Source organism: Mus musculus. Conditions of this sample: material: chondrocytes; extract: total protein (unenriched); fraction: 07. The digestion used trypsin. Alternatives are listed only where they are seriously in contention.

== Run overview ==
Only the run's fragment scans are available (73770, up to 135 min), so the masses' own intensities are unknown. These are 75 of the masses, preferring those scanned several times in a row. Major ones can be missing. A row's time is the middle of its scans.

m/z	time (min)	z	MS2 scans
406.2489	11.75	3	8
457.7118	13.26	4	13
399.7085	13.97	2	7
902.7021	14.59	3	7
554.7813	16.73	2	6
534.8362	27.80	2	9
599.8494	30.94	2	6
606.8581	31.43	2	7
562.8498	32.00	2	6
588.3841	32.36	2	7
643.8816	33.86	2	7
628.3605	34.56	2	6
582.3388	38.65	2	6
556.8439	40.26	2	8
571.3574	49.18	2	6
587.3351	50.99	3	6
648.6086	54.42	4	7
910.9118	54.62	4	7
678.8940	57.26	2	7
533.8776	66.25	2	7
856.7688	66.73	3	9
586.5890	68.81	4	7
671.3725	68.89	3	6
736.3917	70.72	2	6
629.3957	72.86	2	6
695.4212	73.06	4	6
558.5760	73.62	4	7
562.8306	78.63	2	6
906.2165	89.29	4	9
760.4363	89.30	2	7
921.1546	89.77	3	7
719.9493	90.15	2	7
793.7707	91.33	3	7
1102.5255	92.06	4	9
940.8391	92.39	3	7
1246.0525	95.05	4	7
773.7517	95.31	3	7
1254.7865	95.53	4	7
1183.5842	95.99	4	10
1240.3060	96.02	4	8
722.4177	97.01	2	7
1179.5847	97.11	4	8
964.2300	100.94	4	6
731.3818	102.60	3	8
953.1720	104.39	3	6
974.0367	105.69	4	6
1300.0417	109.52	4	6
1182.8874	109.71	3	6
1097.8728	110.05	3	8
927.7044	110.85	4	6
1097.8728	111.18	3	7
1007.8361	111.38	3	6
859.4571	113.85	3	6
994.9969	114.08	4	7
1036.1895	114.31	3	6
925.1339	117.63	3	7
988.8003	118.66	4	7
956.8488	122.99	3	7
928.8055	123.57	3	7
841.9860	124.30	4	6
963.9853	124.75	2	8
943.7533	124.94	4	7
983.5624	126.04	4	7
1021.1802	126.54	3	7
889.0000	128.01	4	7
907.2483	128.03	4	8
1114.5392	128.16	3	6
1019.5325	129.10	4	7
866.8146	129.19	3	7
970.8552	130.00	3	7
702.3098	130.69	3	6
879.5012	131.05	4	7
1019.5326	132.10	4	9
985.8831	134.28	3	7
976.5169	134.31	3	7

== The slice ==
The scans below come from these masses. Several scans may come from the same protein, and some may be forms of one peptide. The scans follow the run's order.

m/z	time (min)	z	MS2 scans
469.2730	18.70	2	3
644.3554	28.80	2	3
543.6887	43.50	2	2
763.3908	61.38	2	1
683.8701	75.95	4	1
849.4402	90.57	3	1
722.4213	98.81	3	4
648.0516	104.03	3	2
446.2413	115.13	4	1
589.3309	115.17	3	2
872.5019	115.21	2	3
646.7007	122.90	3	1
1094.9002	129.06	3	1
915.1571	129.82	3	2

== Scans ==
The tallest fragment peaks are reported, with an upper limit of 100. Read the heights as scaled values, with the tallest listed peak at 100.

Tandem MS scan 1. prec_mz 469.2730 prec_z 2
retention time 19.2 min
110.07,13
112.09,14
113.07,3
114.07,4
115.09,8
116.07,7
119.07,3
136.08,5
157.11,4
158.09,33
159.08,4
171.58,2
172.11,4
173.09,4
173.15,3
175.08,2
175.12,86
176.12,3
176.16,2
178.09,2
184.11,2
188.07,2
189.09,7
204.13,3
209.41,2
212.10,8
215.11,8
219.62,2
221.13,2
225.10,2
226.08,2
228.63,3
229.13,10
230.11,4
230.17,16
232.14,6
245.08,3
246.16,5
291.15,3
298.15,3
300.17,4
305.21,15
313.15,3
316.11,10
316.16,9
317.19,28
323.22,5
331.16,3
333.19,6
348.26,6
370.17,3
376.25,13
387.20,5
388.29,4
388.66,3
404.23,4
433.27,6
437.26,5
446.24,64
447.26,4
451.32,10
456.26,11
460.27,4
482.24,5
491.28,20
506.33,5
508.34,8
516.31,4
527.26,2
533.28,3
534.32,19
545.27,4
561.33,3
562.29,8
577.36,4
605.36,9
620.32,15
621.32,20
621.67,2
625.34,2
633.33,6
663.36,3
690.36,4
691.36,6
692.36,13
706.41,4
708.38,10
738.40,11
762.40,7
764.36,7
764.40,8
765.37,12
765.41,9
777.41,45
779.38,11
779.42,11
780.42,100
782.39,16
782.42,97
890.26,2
First choice: [+304.2071]-AGTATGR (prob. 0.99)
Source protein: ATP synthase F(1) complex catalytic subunit beta, mitochondrial (Atp5f1b, P56480)
Fragment annotation:
Imm-R-NH3 112.09
y1-H2O 157.11
y1-NH3 158.09
y1 175.12
int GTA-H2O 212.10
y2-NH3 215.11
int GTA 230.11
y2 232.14
intact tag 305.21
y3-NH3 316.16
int GTAT 331.16
y3 333.19
a1 348.26
b1 376.25
y4-NH3 387.20
y4 404.23
b2 433.27
precursor-H2O^2 460.27
a3 506.33
b3-H2O 516.31
b3 534.32
y6-NH3 545.27
y6 562.29
a4 577.36
b4 605.36
b5 706.41

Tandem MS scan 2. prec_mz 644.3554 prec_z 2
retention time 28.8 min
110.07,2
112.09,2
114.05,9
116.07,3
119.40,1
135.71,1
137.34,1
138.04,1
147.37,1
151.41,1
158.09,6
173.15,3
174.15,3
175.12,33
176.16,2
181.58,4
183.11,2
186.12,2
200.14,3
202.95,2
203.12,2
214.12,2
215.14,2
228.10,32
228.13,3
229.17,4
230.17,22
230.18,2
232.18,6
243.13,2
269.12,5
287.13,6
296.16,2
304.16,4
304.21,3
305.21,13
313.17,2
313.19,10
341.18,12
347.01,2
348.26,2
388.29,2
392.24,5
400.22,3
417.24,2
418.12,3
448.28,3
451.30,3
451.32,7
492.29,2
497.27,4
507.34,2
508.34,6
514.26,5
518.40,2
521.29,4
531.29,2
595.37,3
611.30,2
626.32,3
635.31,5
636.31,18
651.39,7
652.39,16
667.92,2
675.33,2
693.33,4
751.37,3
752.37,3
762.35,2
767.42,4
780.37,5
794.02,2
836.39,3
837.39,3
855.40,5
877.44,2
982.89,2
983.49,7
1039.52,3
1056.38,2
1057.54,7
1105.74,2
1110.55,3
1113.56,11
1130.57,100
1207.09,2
First choice: [+304.2071]-SEDGSGK[+304.2071] (prob. 0.99)
Source protein: Hexokinase-1 (Hk1, P17710) (or a close relative)
Fragment annotation:
intact tag 305.21
b1 392.24
y1 451.32
y2 508.34
b2 521.29
y3 595.37
b3 636.31
y4 652.39
b4-H2O 675.33
b4 693.33
a5 752.37
b5-H2O 762.35
y5 767.42
b5 780.37
b6 837.39

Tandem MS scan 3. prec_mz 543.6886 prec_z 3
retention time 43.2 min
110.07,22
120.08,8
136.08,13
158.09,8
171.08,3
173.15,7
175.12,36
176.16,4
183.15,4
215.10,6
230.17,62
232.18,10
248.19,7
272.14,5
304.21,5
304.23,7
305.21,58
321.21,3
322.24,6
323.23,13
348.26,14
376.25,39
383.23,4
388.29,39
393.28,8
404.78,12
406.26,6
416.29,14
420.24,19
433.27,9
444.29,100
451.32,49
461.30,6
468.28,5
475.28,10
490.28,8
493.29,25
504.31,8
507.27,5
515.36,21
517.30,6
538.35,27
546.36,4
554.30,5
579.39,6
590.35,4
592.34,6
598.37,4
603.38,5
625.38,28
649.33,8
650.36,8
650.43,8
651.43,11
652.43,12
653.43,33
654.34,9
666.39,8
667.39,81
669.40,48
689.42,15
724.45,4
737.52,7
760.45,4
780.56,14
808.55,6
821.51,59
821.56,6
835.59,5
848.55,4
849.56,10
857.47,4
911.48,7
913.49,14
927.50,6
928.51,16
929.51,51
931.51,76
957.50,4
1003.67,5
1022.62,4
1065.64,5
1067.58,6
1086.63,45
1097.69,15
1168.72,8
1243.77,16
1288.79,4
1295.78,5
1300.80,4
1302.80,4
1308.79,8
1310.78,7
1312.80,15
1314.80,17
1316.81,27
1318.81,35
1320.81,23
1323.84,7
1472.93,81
First choice: [+304.2071]-AK[+304.2071]PVSSK[+304.2071] (prob. 0.70); [+304.2071]-K[+304.2071]APVSSK[+304.2071] (prob. 0.15); something else (prob. 0.15)
The evidence is split between these peptides.
Fragment annotation for the first candidate:
intact tag 305.21
a1 348.26
b1 376.25
b2^2 404.78
y1 451.32
y2 538.35
b5^2 546.36
y3 625.38
y4 724.45
a2 780.56
b2 808.55
y5 821.51

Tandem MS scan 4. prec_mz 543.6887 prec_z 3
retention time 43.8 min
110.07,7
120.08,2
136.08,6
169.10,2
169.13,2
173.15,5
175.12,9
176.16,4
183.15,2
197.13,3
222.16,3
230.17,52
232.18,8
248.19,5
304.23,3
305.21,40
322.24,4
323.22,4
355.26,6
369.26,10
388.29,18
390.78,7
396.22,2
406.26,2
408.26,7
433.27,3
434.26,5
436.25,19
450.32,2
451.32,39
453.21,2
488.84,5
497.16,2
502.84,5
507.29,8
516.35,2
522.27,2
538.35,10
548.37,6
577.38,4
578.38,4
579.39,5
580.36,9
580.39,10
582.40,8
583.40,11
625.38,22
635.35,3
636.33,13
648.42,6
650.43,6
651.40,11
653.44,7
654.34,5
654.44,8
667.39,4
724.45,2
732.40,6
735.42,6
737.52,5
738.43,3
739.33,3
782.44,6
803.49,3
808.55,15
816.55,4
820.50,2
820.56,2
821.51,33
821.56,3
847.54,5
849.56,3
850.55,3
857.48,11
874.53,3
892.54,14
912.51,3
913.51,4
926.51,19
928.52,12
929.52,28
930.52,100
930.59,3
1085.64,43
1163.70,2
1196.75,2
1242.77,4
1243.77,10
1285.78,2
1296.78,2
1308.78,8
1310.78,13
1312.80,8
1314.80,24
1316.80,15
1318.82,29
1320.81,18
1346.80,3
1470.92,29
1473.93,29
First choice: [+304.2071]-K[+304.2071]APVSSK[+304.2071] (prob. 0.99)
Source protein: Non-SMC condensin I complex, subunit G (Ncapg, E9PWG6)
Fragment annotation:
intact tag 305.21
b1^2 369.26
y1 451.32
b4^2 502.84
y2 538.35
y3 625.38
y4 724.45
b1 737.52
y5-H2O 803.49
b2 808.55
y5 821.51
y6-H2O 874.53
y6 892.54

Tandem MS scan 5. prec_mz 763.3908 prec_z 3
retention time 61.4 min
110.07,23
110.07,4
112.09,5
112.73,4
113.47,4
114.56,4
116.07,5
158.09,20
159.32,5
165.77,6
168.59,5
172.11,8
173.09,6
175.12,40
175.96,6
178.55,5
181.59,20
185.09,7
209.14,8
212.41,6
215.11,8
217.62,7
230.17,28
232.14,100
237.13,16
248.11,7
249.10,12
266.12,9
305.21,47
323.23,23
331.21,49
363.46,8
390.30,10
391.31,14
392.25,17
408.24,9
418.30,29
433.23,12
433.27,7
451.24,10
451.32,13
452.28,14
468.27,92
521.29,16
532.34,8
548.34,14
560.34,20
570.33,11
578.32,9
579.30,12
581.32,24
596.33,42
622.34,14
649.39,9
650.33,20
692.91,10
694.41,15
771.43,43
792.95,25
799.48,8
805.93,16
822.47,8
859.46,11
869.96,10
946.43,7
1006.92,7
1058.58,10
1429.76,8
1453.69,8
First choice: no reliable match

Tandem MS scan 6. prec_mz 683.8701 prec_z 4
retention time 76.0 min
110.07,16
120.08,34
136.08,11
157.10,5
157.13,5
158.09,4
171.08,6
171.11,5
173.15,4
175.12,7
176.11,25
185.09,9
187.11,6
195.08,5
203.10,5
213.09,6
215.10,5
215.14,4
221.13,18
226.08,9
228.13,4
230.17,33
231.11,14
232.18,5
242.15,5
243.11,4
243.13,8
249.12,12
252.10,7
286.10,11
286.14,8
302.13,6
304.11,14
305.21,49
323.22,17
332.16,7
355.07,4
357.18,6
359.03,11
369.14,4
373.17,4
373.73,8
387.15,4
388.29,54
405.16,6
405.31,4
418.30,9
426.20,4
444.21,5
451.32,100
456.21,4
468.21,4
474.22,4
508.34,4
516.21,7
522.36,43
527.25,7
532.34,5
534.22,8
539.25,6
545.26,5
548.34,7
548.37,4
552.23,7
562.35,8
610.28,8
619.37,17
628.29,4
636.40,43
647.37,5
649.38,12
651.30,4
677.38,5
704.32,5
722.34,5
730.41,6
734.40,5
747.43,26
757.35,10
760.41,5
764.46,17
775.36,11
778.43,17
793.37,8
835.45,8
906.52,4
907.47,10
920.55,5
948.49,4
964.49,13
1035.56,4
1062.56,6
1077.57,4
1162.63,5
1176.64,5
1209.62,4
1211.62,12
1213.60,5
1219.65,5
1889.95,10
First choice: FTTSDVAAIETDK[+304.2071]EGVQNAK[+304.2071] (prob. 0.99)
Source protein: Hexokinase-1 (Hk1, P17710)
Fragment annotation:
Imm-F 120.08
a2 221.13
b2-H2O 231.11
int VAA 242.15
b2 249.12
int TSD-H2O 286.10
int DVA 286.14
int SDV 302.13
int TSD 304.11
intact tag 305.21
b3-H2O 332.16
int DVAA 357.18
int SDVA 373.17
int TTSD 405.16
y1 451.32
y2 522.36
b5-H2O 534.22
b5 552.23
y3-NH3 619.37
y3 636.40
y12^3 647.37
int TDK[+304.2071] 649.38
b6 651.30
int DK[+304.2071]E 677.38
b7-H2O 704.32
b7 722.34
int DK[+304.2071]EG 734.40
y4-NH3 747.43
y4 764.46
b8-H2O 775.36
int ETDK[+304.2071] 778.43
b8 793.37
y6 920.55

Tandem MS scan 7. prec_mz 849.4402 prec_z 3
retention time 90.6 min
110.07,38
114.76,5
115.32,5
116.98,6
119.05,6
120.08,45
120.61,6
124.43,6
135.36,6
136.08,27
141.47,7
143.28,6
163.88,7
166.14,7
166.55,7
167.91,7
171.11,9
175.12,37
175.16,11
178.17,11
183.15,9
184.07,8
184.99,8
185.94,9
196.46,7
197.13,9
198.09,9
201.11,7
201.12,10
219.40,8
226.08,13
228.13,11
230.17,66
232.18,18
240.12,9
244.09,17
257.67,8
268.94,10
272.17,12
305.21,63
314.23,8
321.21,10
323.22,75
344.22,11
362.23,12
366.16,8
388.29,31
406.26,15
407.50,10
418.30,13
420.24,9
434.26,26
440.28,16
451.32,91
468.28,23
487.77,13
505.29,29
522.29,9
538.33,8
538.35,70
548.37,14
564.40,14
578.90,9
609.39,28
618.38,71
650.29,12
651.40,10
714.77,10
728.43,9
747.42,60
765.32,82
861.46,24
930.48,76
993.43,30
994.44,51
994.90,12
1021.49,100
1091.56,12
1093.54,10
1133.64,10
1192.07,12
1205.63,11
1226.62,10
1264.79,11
First choice: [+304.2071]-EALENC[+57.0215]IAVQDFDQASK[+304.2071] (prob. 0.99)
Source protein: Non-SMC condensin I complex, subunit G (Ncapg, E9PWG6)
Fragment annotation:
Imm-F 120.08
intact tag 305.21
a1 406.26
b1 434.26
y1 451.32
b2 505.29
y2 538.35
y3 609.39
b3 618.38
b4 747.42
b5 861.46
b6 1021.49

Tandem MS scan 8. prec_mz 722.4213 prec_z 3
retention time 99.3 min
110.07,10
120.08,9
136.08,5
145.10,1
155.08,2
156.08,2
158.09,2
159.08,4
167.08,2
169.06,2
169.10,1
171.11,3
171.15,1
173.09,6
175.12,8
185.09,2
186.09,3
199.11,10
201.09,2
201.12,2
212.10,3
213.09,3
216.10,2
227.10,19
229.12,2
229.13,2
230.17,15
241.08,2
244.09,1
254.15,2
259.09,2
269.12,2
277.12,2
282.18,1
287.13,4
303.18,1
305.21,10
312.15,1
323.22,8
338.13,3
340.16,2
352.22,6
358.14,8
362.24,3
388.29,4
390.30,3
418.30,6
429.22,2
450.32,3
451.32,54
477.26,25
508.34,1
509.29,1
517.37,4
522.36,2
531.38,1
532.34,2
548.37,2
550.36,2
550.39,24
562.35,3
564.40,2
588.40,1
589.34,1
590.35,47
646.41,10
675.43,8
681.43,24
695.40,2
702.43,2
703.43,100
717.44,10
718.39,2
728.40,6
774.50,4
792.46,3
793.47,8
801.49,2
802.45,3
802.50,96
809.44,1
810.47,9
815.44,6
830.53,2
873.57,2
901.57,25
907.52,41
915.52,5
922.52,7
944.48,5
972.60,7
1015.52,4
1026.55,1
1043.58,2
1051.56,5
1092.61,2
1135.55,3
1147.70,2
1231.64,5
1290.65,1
First choice: [+304.2071]-GDILVVATGQPEMVK[+304.2071] (prob. 0.99)
Source protein: C-1-tetrahydrofolate synthase, cytoplasmic (Mthfd1, Q922D8)
Fragment annotation:
int AT-CO 145.10
int AT-H2O 155.08
int GQ-CO 158.09
int TG 159.08
int VA 171.11
int AT 173.09
int GQ 186.09
int PE-CO 199.11
int DI-CO 201.12
int PE 227.10
int DI 229.12
int TGQ-H2O 269.12
int TGQ 287.13
intact tag 305.21
int PEM 358.14
b1 362.24
y1 451.32
b2 477.26
y6-H2O^2 509.29
y2 550.39
a3 562.35
b3 590.35
a4 675.43
y3 681.43
b4 703.43
a5 774.50
y4-H2O 792.46
b5 802.50
y4 810.47
a6 873.57
b6 901.57
y5 907.52
b7 972.60
y7 1092.61

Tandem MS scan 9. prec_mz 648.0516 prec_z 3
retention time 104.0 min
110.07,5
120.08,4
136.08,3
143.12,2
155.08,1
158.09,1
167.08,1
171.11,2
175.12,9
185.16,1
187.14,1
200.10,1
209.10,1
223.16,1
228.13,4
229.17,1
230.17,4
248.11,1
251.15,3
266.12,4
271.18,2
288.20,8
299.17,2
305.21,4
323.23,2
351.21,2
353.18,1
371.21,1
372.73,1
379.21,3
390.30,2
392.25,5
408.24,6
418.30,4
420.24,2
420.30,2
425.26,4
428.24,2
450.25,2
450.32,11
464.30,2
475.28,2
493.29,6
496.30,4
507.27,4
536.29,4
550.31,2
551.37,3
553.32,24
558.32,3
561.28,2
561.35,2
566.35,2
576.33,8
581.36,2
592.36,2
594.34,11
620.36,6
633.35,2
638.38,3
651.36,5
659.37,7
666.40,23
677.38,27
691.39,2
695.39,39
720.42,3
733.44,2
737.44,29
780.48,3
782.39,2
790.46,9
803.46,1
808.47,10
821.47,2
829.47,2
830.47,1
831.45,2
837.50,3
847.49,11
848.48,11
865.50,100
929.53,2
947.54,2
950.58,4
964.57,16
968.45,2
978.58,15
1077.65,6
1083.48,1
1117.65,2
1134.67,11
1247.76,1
First choice: [+304.2071]-STTTIGLVQALGAHLR (prob. 0.99)
Source protein: C-1-tetrahydrofolate synthase, cytoplasmic (Mthfd1, Q922D8)
Fragment annotation:
Imm-H 110.07
int IG-CO 143.12
y1-NH3 158.09
int IG 171.11
y1 175.12
int QA 200.10
int AH 209.10
int HL-CO 223.16
int VQ 228.13
int HL 251.15
int GAH 266.12
y2-NH3 271.18
y2 288.20
int VQA 299.17
intact tag 305.21
int LGAH 379.21
b1 392.25
y3-NH3 408.24
y3 425.26
b2-H2O 475.28
b2 493.29
y4 496.30
y5-NH3 536.29
y5 553.32
a3 566.35
b3-H2O 576.33
b3 594.34
y6 666.40
b4-H2O 677.38
b4 695.39
y7-NH3 720.42
y7 737.44
a5 780.48
b5-H2O 790.46
b5 808.47
a6 837.50
b6-H2O 847.49
y8-NH3 848.48
b6 865.50
y9-NH3 947.54
a7 950.58
y9 964.57
b7 978.58
b8 1077.65
y11-NH3 1117.65
y11 1134.67
y12 1247.76
Probably mixed in: [+304.2071]-DSLLQDGEFTMDLR (3+, m/z 648.66): b2 507.27, b3 620.36, b4 733.44, y6 782.39, y8 968.45, y9 1083.48

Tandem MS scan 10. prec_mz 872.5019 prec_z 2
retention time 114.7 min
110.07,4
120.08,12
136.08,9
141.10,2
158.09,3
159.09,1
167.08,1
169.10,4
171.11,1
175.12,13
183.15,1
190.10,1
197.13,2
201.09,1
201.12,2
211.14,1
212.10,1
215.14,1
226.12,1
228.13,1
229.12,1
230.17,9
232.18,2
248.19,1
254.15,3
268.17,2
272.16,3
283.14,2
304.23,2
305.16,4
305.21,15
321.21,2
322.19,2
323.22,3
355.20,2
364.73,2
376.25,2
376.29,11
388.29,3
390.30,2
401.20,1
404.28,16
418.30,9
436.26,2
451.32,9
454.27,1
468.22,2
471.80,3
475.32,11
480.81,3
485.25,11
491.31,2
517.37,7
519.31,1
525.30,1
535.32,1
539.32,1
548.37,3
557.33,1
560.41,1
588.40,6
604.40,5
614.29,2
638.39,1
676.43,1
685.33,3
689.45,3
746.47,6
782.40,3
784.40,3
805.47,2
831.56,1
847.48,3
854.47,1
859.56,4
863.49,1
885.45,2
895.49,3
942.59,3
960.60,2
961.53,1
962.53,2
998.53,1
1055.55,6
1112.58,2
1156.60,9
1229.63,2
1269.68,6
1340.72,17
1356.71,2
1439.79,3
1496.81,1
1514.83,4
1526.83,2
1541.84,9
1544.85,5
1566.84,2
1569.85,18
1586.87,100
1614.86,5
First choice: [+304.2071]-VALTGLTVAEYFR (prob. 0.99)
Source protein: ATP synthase F(1) complex catalytic subunit beta, mitochondrial (Atp5f1b, P56480)
Fragment annotation:
Imm-F 120.08
Imm-Y 136.08
y1-NH3 158.09
y1 175.12
int LTG-H2O 254.15
int LTG 272.16
y2-NH3 305.16
intact tag 305.21
y2 322.19
a1 376.29
int TVAE 401.20
b1 404.28
y3-NH3 468.22
b2 475.32
y3 485.25
a3 560.41
b3 588.40
y4 614.29
y5 685.33
b4 689.45
b5 746.47
y6 784.40
a6 831.56
b6 859.56
precursor-H2O^2 863.49
y7 885.45
b7-H2O 942.59
b7 960.60
y8 998.53
y9 1055.55
y10 1156.60
y11 1269.68
y12 1340.72

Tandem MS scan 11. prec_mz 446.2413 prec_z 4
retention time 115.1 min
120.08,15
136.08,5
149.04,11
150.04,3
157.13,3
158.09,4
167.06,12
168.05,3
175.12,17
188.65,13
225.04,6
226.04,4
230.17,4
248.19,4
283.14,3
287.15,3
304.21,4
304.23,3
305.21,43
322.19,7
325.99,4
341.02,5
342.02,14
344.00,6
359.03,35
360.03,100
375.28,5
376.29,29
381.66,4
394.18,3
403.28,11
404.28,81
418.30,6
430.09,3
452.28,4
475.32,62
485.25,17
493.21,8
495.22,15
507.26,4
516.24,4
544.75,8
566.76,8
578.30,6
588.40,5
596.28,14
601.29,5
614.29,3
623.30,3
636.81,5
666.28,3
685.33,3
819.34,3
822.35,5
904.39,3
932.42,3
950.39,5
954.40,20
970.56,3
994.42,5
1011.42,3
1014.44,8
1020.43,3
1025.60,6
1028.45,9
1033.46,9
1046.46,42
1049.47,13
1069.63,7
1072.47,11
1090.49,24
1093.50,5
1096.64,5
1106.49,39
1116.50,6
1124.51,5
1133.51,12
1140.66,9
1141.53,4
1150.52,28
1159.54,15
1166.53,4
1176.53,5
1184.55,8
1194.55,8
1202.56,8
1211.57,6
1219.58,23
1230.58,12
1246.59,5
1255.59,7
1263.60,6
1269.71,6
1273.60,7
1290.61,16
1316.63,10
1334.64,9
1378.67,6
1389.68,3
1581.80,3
First choice: unknown

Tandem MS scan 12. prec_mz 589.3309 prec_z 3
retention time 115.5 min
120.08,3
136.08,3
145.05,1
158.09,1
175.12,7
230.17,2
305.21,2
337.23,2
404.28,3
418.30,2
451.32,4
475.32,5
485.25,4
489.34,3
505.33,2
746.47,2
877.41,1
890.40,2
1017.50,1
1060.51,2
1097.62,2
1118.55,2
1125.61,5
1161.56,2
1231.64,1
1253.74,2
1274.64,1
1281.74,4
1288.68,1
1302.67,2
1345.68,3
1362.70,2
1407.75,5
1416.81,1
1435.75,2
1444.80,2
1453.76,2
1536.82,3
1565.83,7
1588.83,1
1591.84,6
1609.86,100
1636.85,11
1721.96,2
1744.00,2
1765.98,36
Against scan 10, this peptide measures about 21.98 Da heavier. The peaks in common include that scan's b1, b2, b5, y1 and y3. Moved by the same mass: that scan's y12 to 1362.70.
First choice: [+304.2071]-VALTGLTVAEYFR with a sodium ion in place of a proton (+21.982 Da); the site is not settled (prob. 0.90)
Source protein: ATP synthase F(1) complex catalytic subunit beta, mitochondrial (Atp5f1b, P56480)
Fragment annotation:
Imm-F 120.08
Imm-Y 136.08
y1-NH3 158.09
y1 175.12
intact tag 305.21
b1 404.28
b2 475.32
y3 485.25
b5 746.47
y7-NH3 890.40
y9-NH3 1060.51
y10-NH3 1161.56
a10 1253.74
y11-NH3 1274.64
b10 1281.74
y12-NH3 1345.68
y12 1362.70
a11 1416.81
b11 1444.80
precursor 1765.98

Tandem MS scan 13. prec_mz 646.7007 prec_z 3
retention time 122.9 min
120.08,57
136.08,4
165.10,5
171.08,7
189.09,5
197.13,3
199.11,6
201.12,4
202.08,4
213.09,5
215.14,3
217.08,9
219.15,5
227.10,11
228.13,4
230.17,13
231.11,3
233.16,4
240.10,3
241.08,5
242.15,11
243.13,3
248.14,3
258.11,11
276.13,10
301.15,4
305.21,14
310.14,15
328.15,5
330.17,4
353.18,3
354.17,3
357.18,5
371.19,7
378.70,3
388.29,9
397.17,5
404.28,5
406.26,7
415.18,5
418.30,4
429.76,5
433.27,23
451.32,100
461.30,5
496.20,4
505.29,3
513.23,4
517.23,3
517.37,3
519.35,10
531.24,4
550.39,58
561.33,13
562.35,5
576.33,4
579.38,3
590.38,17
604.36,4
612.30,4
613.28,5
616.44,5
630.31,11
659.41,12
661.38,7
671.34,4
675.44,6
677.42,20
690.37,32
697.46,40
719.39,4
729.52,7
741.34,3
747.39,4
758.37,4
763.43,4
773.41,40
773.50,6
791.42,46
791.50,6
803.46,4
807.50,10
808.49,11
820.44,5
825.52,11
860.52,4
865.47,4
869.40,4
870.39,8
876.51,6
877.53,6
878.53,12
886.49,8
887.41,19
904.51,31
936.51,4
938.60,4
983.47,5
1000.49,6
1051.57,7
First choice: TDLSNVQELLQFVK[+304.2071] (prob. 0.99)
Source protein: Protein O-glucosyltransferase 1 (Poglut1, Q8BYB9)
Fragment annotation:
Imm-F 120.08
a2 189.09
b2 217.08
int SNV 301.15
intact tag 305.21
b3 330.17
int QEL-H2O 353.18
int VQE 357.18
int QEL 371.19
y1 451.32
b5-H2O 513.23
b5 531.24
y2 550.39
b6-H2O 612.30
b6-NH3 613.28
b6 630.31
y3 697.46
b7-NH3 741.34
b7 758.37
y4-H2O 807.50
y4-NH3 808.49
y4 825.52
b8-H2O 869.40
b8-NH3 870.39
b8 887.41
y5 938.60
b9-NH3 983.47
b9 1000.49

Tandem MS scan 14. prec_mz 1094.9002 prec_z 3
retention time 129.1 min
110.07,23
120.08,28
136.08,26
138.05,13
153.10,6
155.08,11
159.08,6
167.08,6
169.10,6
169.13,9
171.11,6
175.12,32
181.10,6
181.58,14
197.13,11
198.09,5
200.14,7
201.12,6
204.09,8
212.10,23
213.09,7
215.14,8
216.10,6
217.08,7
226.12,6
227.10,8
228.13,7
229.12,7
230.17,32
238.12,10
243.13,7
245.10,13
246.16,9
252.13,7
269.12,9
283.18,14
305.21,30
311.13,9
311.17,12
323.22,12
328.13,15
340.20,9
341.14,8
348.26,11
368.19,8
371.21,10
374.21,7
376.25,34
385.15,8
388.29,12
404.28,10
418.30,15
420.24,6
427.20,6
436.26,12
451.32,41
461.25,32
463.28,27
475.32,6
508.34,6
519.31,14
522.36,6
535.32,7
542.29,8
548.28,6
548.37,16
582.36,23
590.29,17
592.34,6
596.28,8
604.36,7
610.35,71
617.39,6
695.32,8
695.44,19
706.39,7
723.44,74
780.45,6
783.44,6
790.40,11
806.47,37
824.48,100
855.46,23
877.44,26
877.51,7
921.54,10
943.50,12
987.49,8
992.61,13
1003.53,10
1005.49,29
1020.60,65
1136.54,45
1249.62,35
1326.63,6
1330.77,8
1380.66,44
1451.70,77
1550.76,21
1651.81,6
First choice: [+304.2071]-ASFITPVPGGVGPM[+15.9949]TVAMLMQSTVESAQR (prob. 0.99)
Source protein: C-1-tetrahydrofolate synthase, cytoplasmic (Mthfd1, Q922D8)
Fragment annotation:
Imm-F 120.08
int PG 155.08
int SA 159.08
int PV-CO 169.13
int VA 171.11
y1 175.12
int PV 197.13
int QS-H2O 198.09
int TV 201.12
int PGG 212.10
int IT 215.14
int QS 216.10
int ES 217.08
int VE 229.12
int PM[+15.9949] 245.10
intact tag 305.21
int VPGG 311.17
a1 348.26
int PGGVG 368.19
y3 374.21
b1 376.25
y4 461.25
b2 463.28
a3 582.36
y5 590.29
b3-H2O 592.34
b3 610.35
a4 695.44
b4 723.44
y7 790.40
b5-H2O 806.47
b5 824.48
y8 877.44
b6 921.54
y9-H2O 987.49
a7 992.61
y9 1005.49
b7 1020.60
y10 1136.54
y11 1249.62
b11 1330.77
y12 1380.66
y13 1451.70
y14 1550.76
y15 1651.81

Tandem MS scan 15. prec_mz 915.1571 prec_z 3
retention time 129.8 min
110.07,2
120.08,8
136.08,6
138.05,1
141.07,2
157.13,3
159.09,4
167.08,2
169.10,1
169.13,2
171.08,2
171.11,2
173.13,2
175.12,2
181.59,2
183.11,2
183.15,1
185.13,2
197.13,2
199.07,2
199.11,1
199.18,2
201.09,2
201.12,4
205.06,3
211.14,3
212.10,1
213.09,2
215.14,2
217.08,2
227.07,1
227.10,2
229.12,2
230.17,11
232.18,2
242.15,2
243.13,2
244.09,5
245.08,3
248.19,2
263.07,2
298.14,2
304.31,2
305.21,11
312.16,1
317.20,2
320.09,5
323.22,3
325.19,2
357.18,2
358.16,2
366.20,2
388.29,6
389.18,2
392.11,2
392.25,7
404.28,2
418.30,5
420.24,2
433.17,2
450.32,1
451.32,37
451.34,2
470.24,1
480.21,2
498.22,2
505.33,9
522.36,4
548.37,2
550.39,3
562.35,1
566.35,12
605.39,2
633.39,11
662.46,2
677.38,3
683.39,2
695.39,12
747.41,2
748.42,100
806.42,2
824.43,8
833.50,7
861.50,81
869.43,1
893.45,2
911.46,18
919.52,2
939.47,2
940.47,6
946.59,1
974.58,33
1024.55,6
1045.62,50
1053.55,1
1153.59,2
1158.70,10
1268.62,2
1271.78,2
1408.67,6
First choice: [+304.2071]-SLQDIIAILGM[+15.9949]DELSEEDK[+304.2071] (prob. 0.99)
Source protein: ATP synthase F(1) complex catalytic subunit beta, mitochondrial (Atp5f1b, P56480)
Fragment annotation:
int IA-CO 157.13
int LG 171.11
int LS-CO 173.13
int LS-H2O 183.11
int IA 185.13
int SE-H2O 199.07
int LS 201.12
int GM[+15.9949] 205.06
int EL-CO 215.14
int SE 217.08
int DE-H2O 227.07
int DI 229.12
int LQ 242.15
int EL 243.13
int QD 244.09
int DE 245.08
int M[+15.9949]D 263.07
intact tag 305.21
int GM[+15.9949]D 320.09
int LQD 357.18
int DEL 358.16
int M[+15.9949]DE 392.11
b1 392.25
int LGM[+15.9949]D 433.17
y1 451.32
b2 505.33
y2 566.35
a3 605.39
b3 633.39
y3-H2O 677.38
y3 695.39
b4 748.42
y4-H2O 806.42
y4 824.43
a5 833.50
b5 861.50
y5-H2O 893.45
y5 911.46
a6 946.59
b6 974.58
y6 1024.55
b7 1045.62
y7 1153.59
b8 1158.70
y8 1268.62
b9 1271.78
y10-CH4SO 1408.67

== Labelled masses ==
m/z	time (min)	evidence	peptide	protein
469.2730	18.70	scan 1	[+304.2071]-AGTATGR	Atp5f1b
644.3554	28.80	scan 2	[+304.2071]-SEDGSGK[+304.2071]	Hk1 (or a close relative)
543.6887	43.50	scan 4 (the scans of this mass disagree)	[+304.2071]-K[+304.2071]APVSSK[+304.2071]	Ncapg
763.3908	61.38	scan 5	no label	-
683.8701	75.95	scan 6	FTTSDVAAIETDK[+304.2071]EGVQNAK[+304.2071]	Hk1
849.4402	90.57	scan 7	[+304.2071]-EALENC[+57.0215]IAVQDFDQASK[+304.2071]	Ncapg
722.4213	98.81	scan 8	[+304.2071]-GDILVVATGQPEMVK[+304.2071]	Mthfd1
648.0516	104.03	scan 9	[+304.2071]-STTTIGLVQALGAHLR	Mthfd1
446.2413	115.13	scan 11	no label	-
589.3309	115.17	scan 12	[+304.2071]-VALTGLTVAEYFR, carrying a sodium ion in place of a proton (+21.982 Da) at an undetermined site	Atp5f1b
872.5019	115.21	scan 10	[+304.2071]-VALTGLTVAEYFR	Atp5f1b
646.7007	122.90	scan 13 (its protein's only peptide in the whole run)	TDLSNVQELLQFVK[+304.2071]	Poglut1 (rests on one peptide)
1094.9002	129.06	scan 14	[+304.2071]-ASFITPVPGGVGPM[+15.9949]TVAMLMQSTVESAQR	Mthfd1
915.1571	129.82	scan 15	[+304.2071]-SLQDIIAILGM[+15.9949]DELSEEDK[+304.2071]	Atp5f1b

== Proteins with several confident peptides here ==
- Scans 1, 10, 12 and 15: 3 peptides of ATP synthase F(1) complex catalytic subunit beta, mitochondrial (Atp5f1b, P56480). These scans cover residues 56-62, 282-294 and 433-451 of its 529 residues.
- Scans 2 and 6: 2 peptides of Hexokinase-1 (Hk1, P17710). These scans cover residues 390-409 and 949-955 of its 974 residues. 1 of the peptides could also come from a close relative.
- Scans 4 and 7: 2 peptides of Non-SMC condensin I complex, subunit G (Ncapg, E9PWG6). These scans cover residues 502-518 and 947-953 of its 1004 residues.
- Scans 8, 9 and 14: 3 peptides of C-1-tetrahydrofolate synthase, cytoplasmic (Mthfd1, Q922D8). These scans cover residues 209-223, 265-293 and 387-402 of its 935 residues.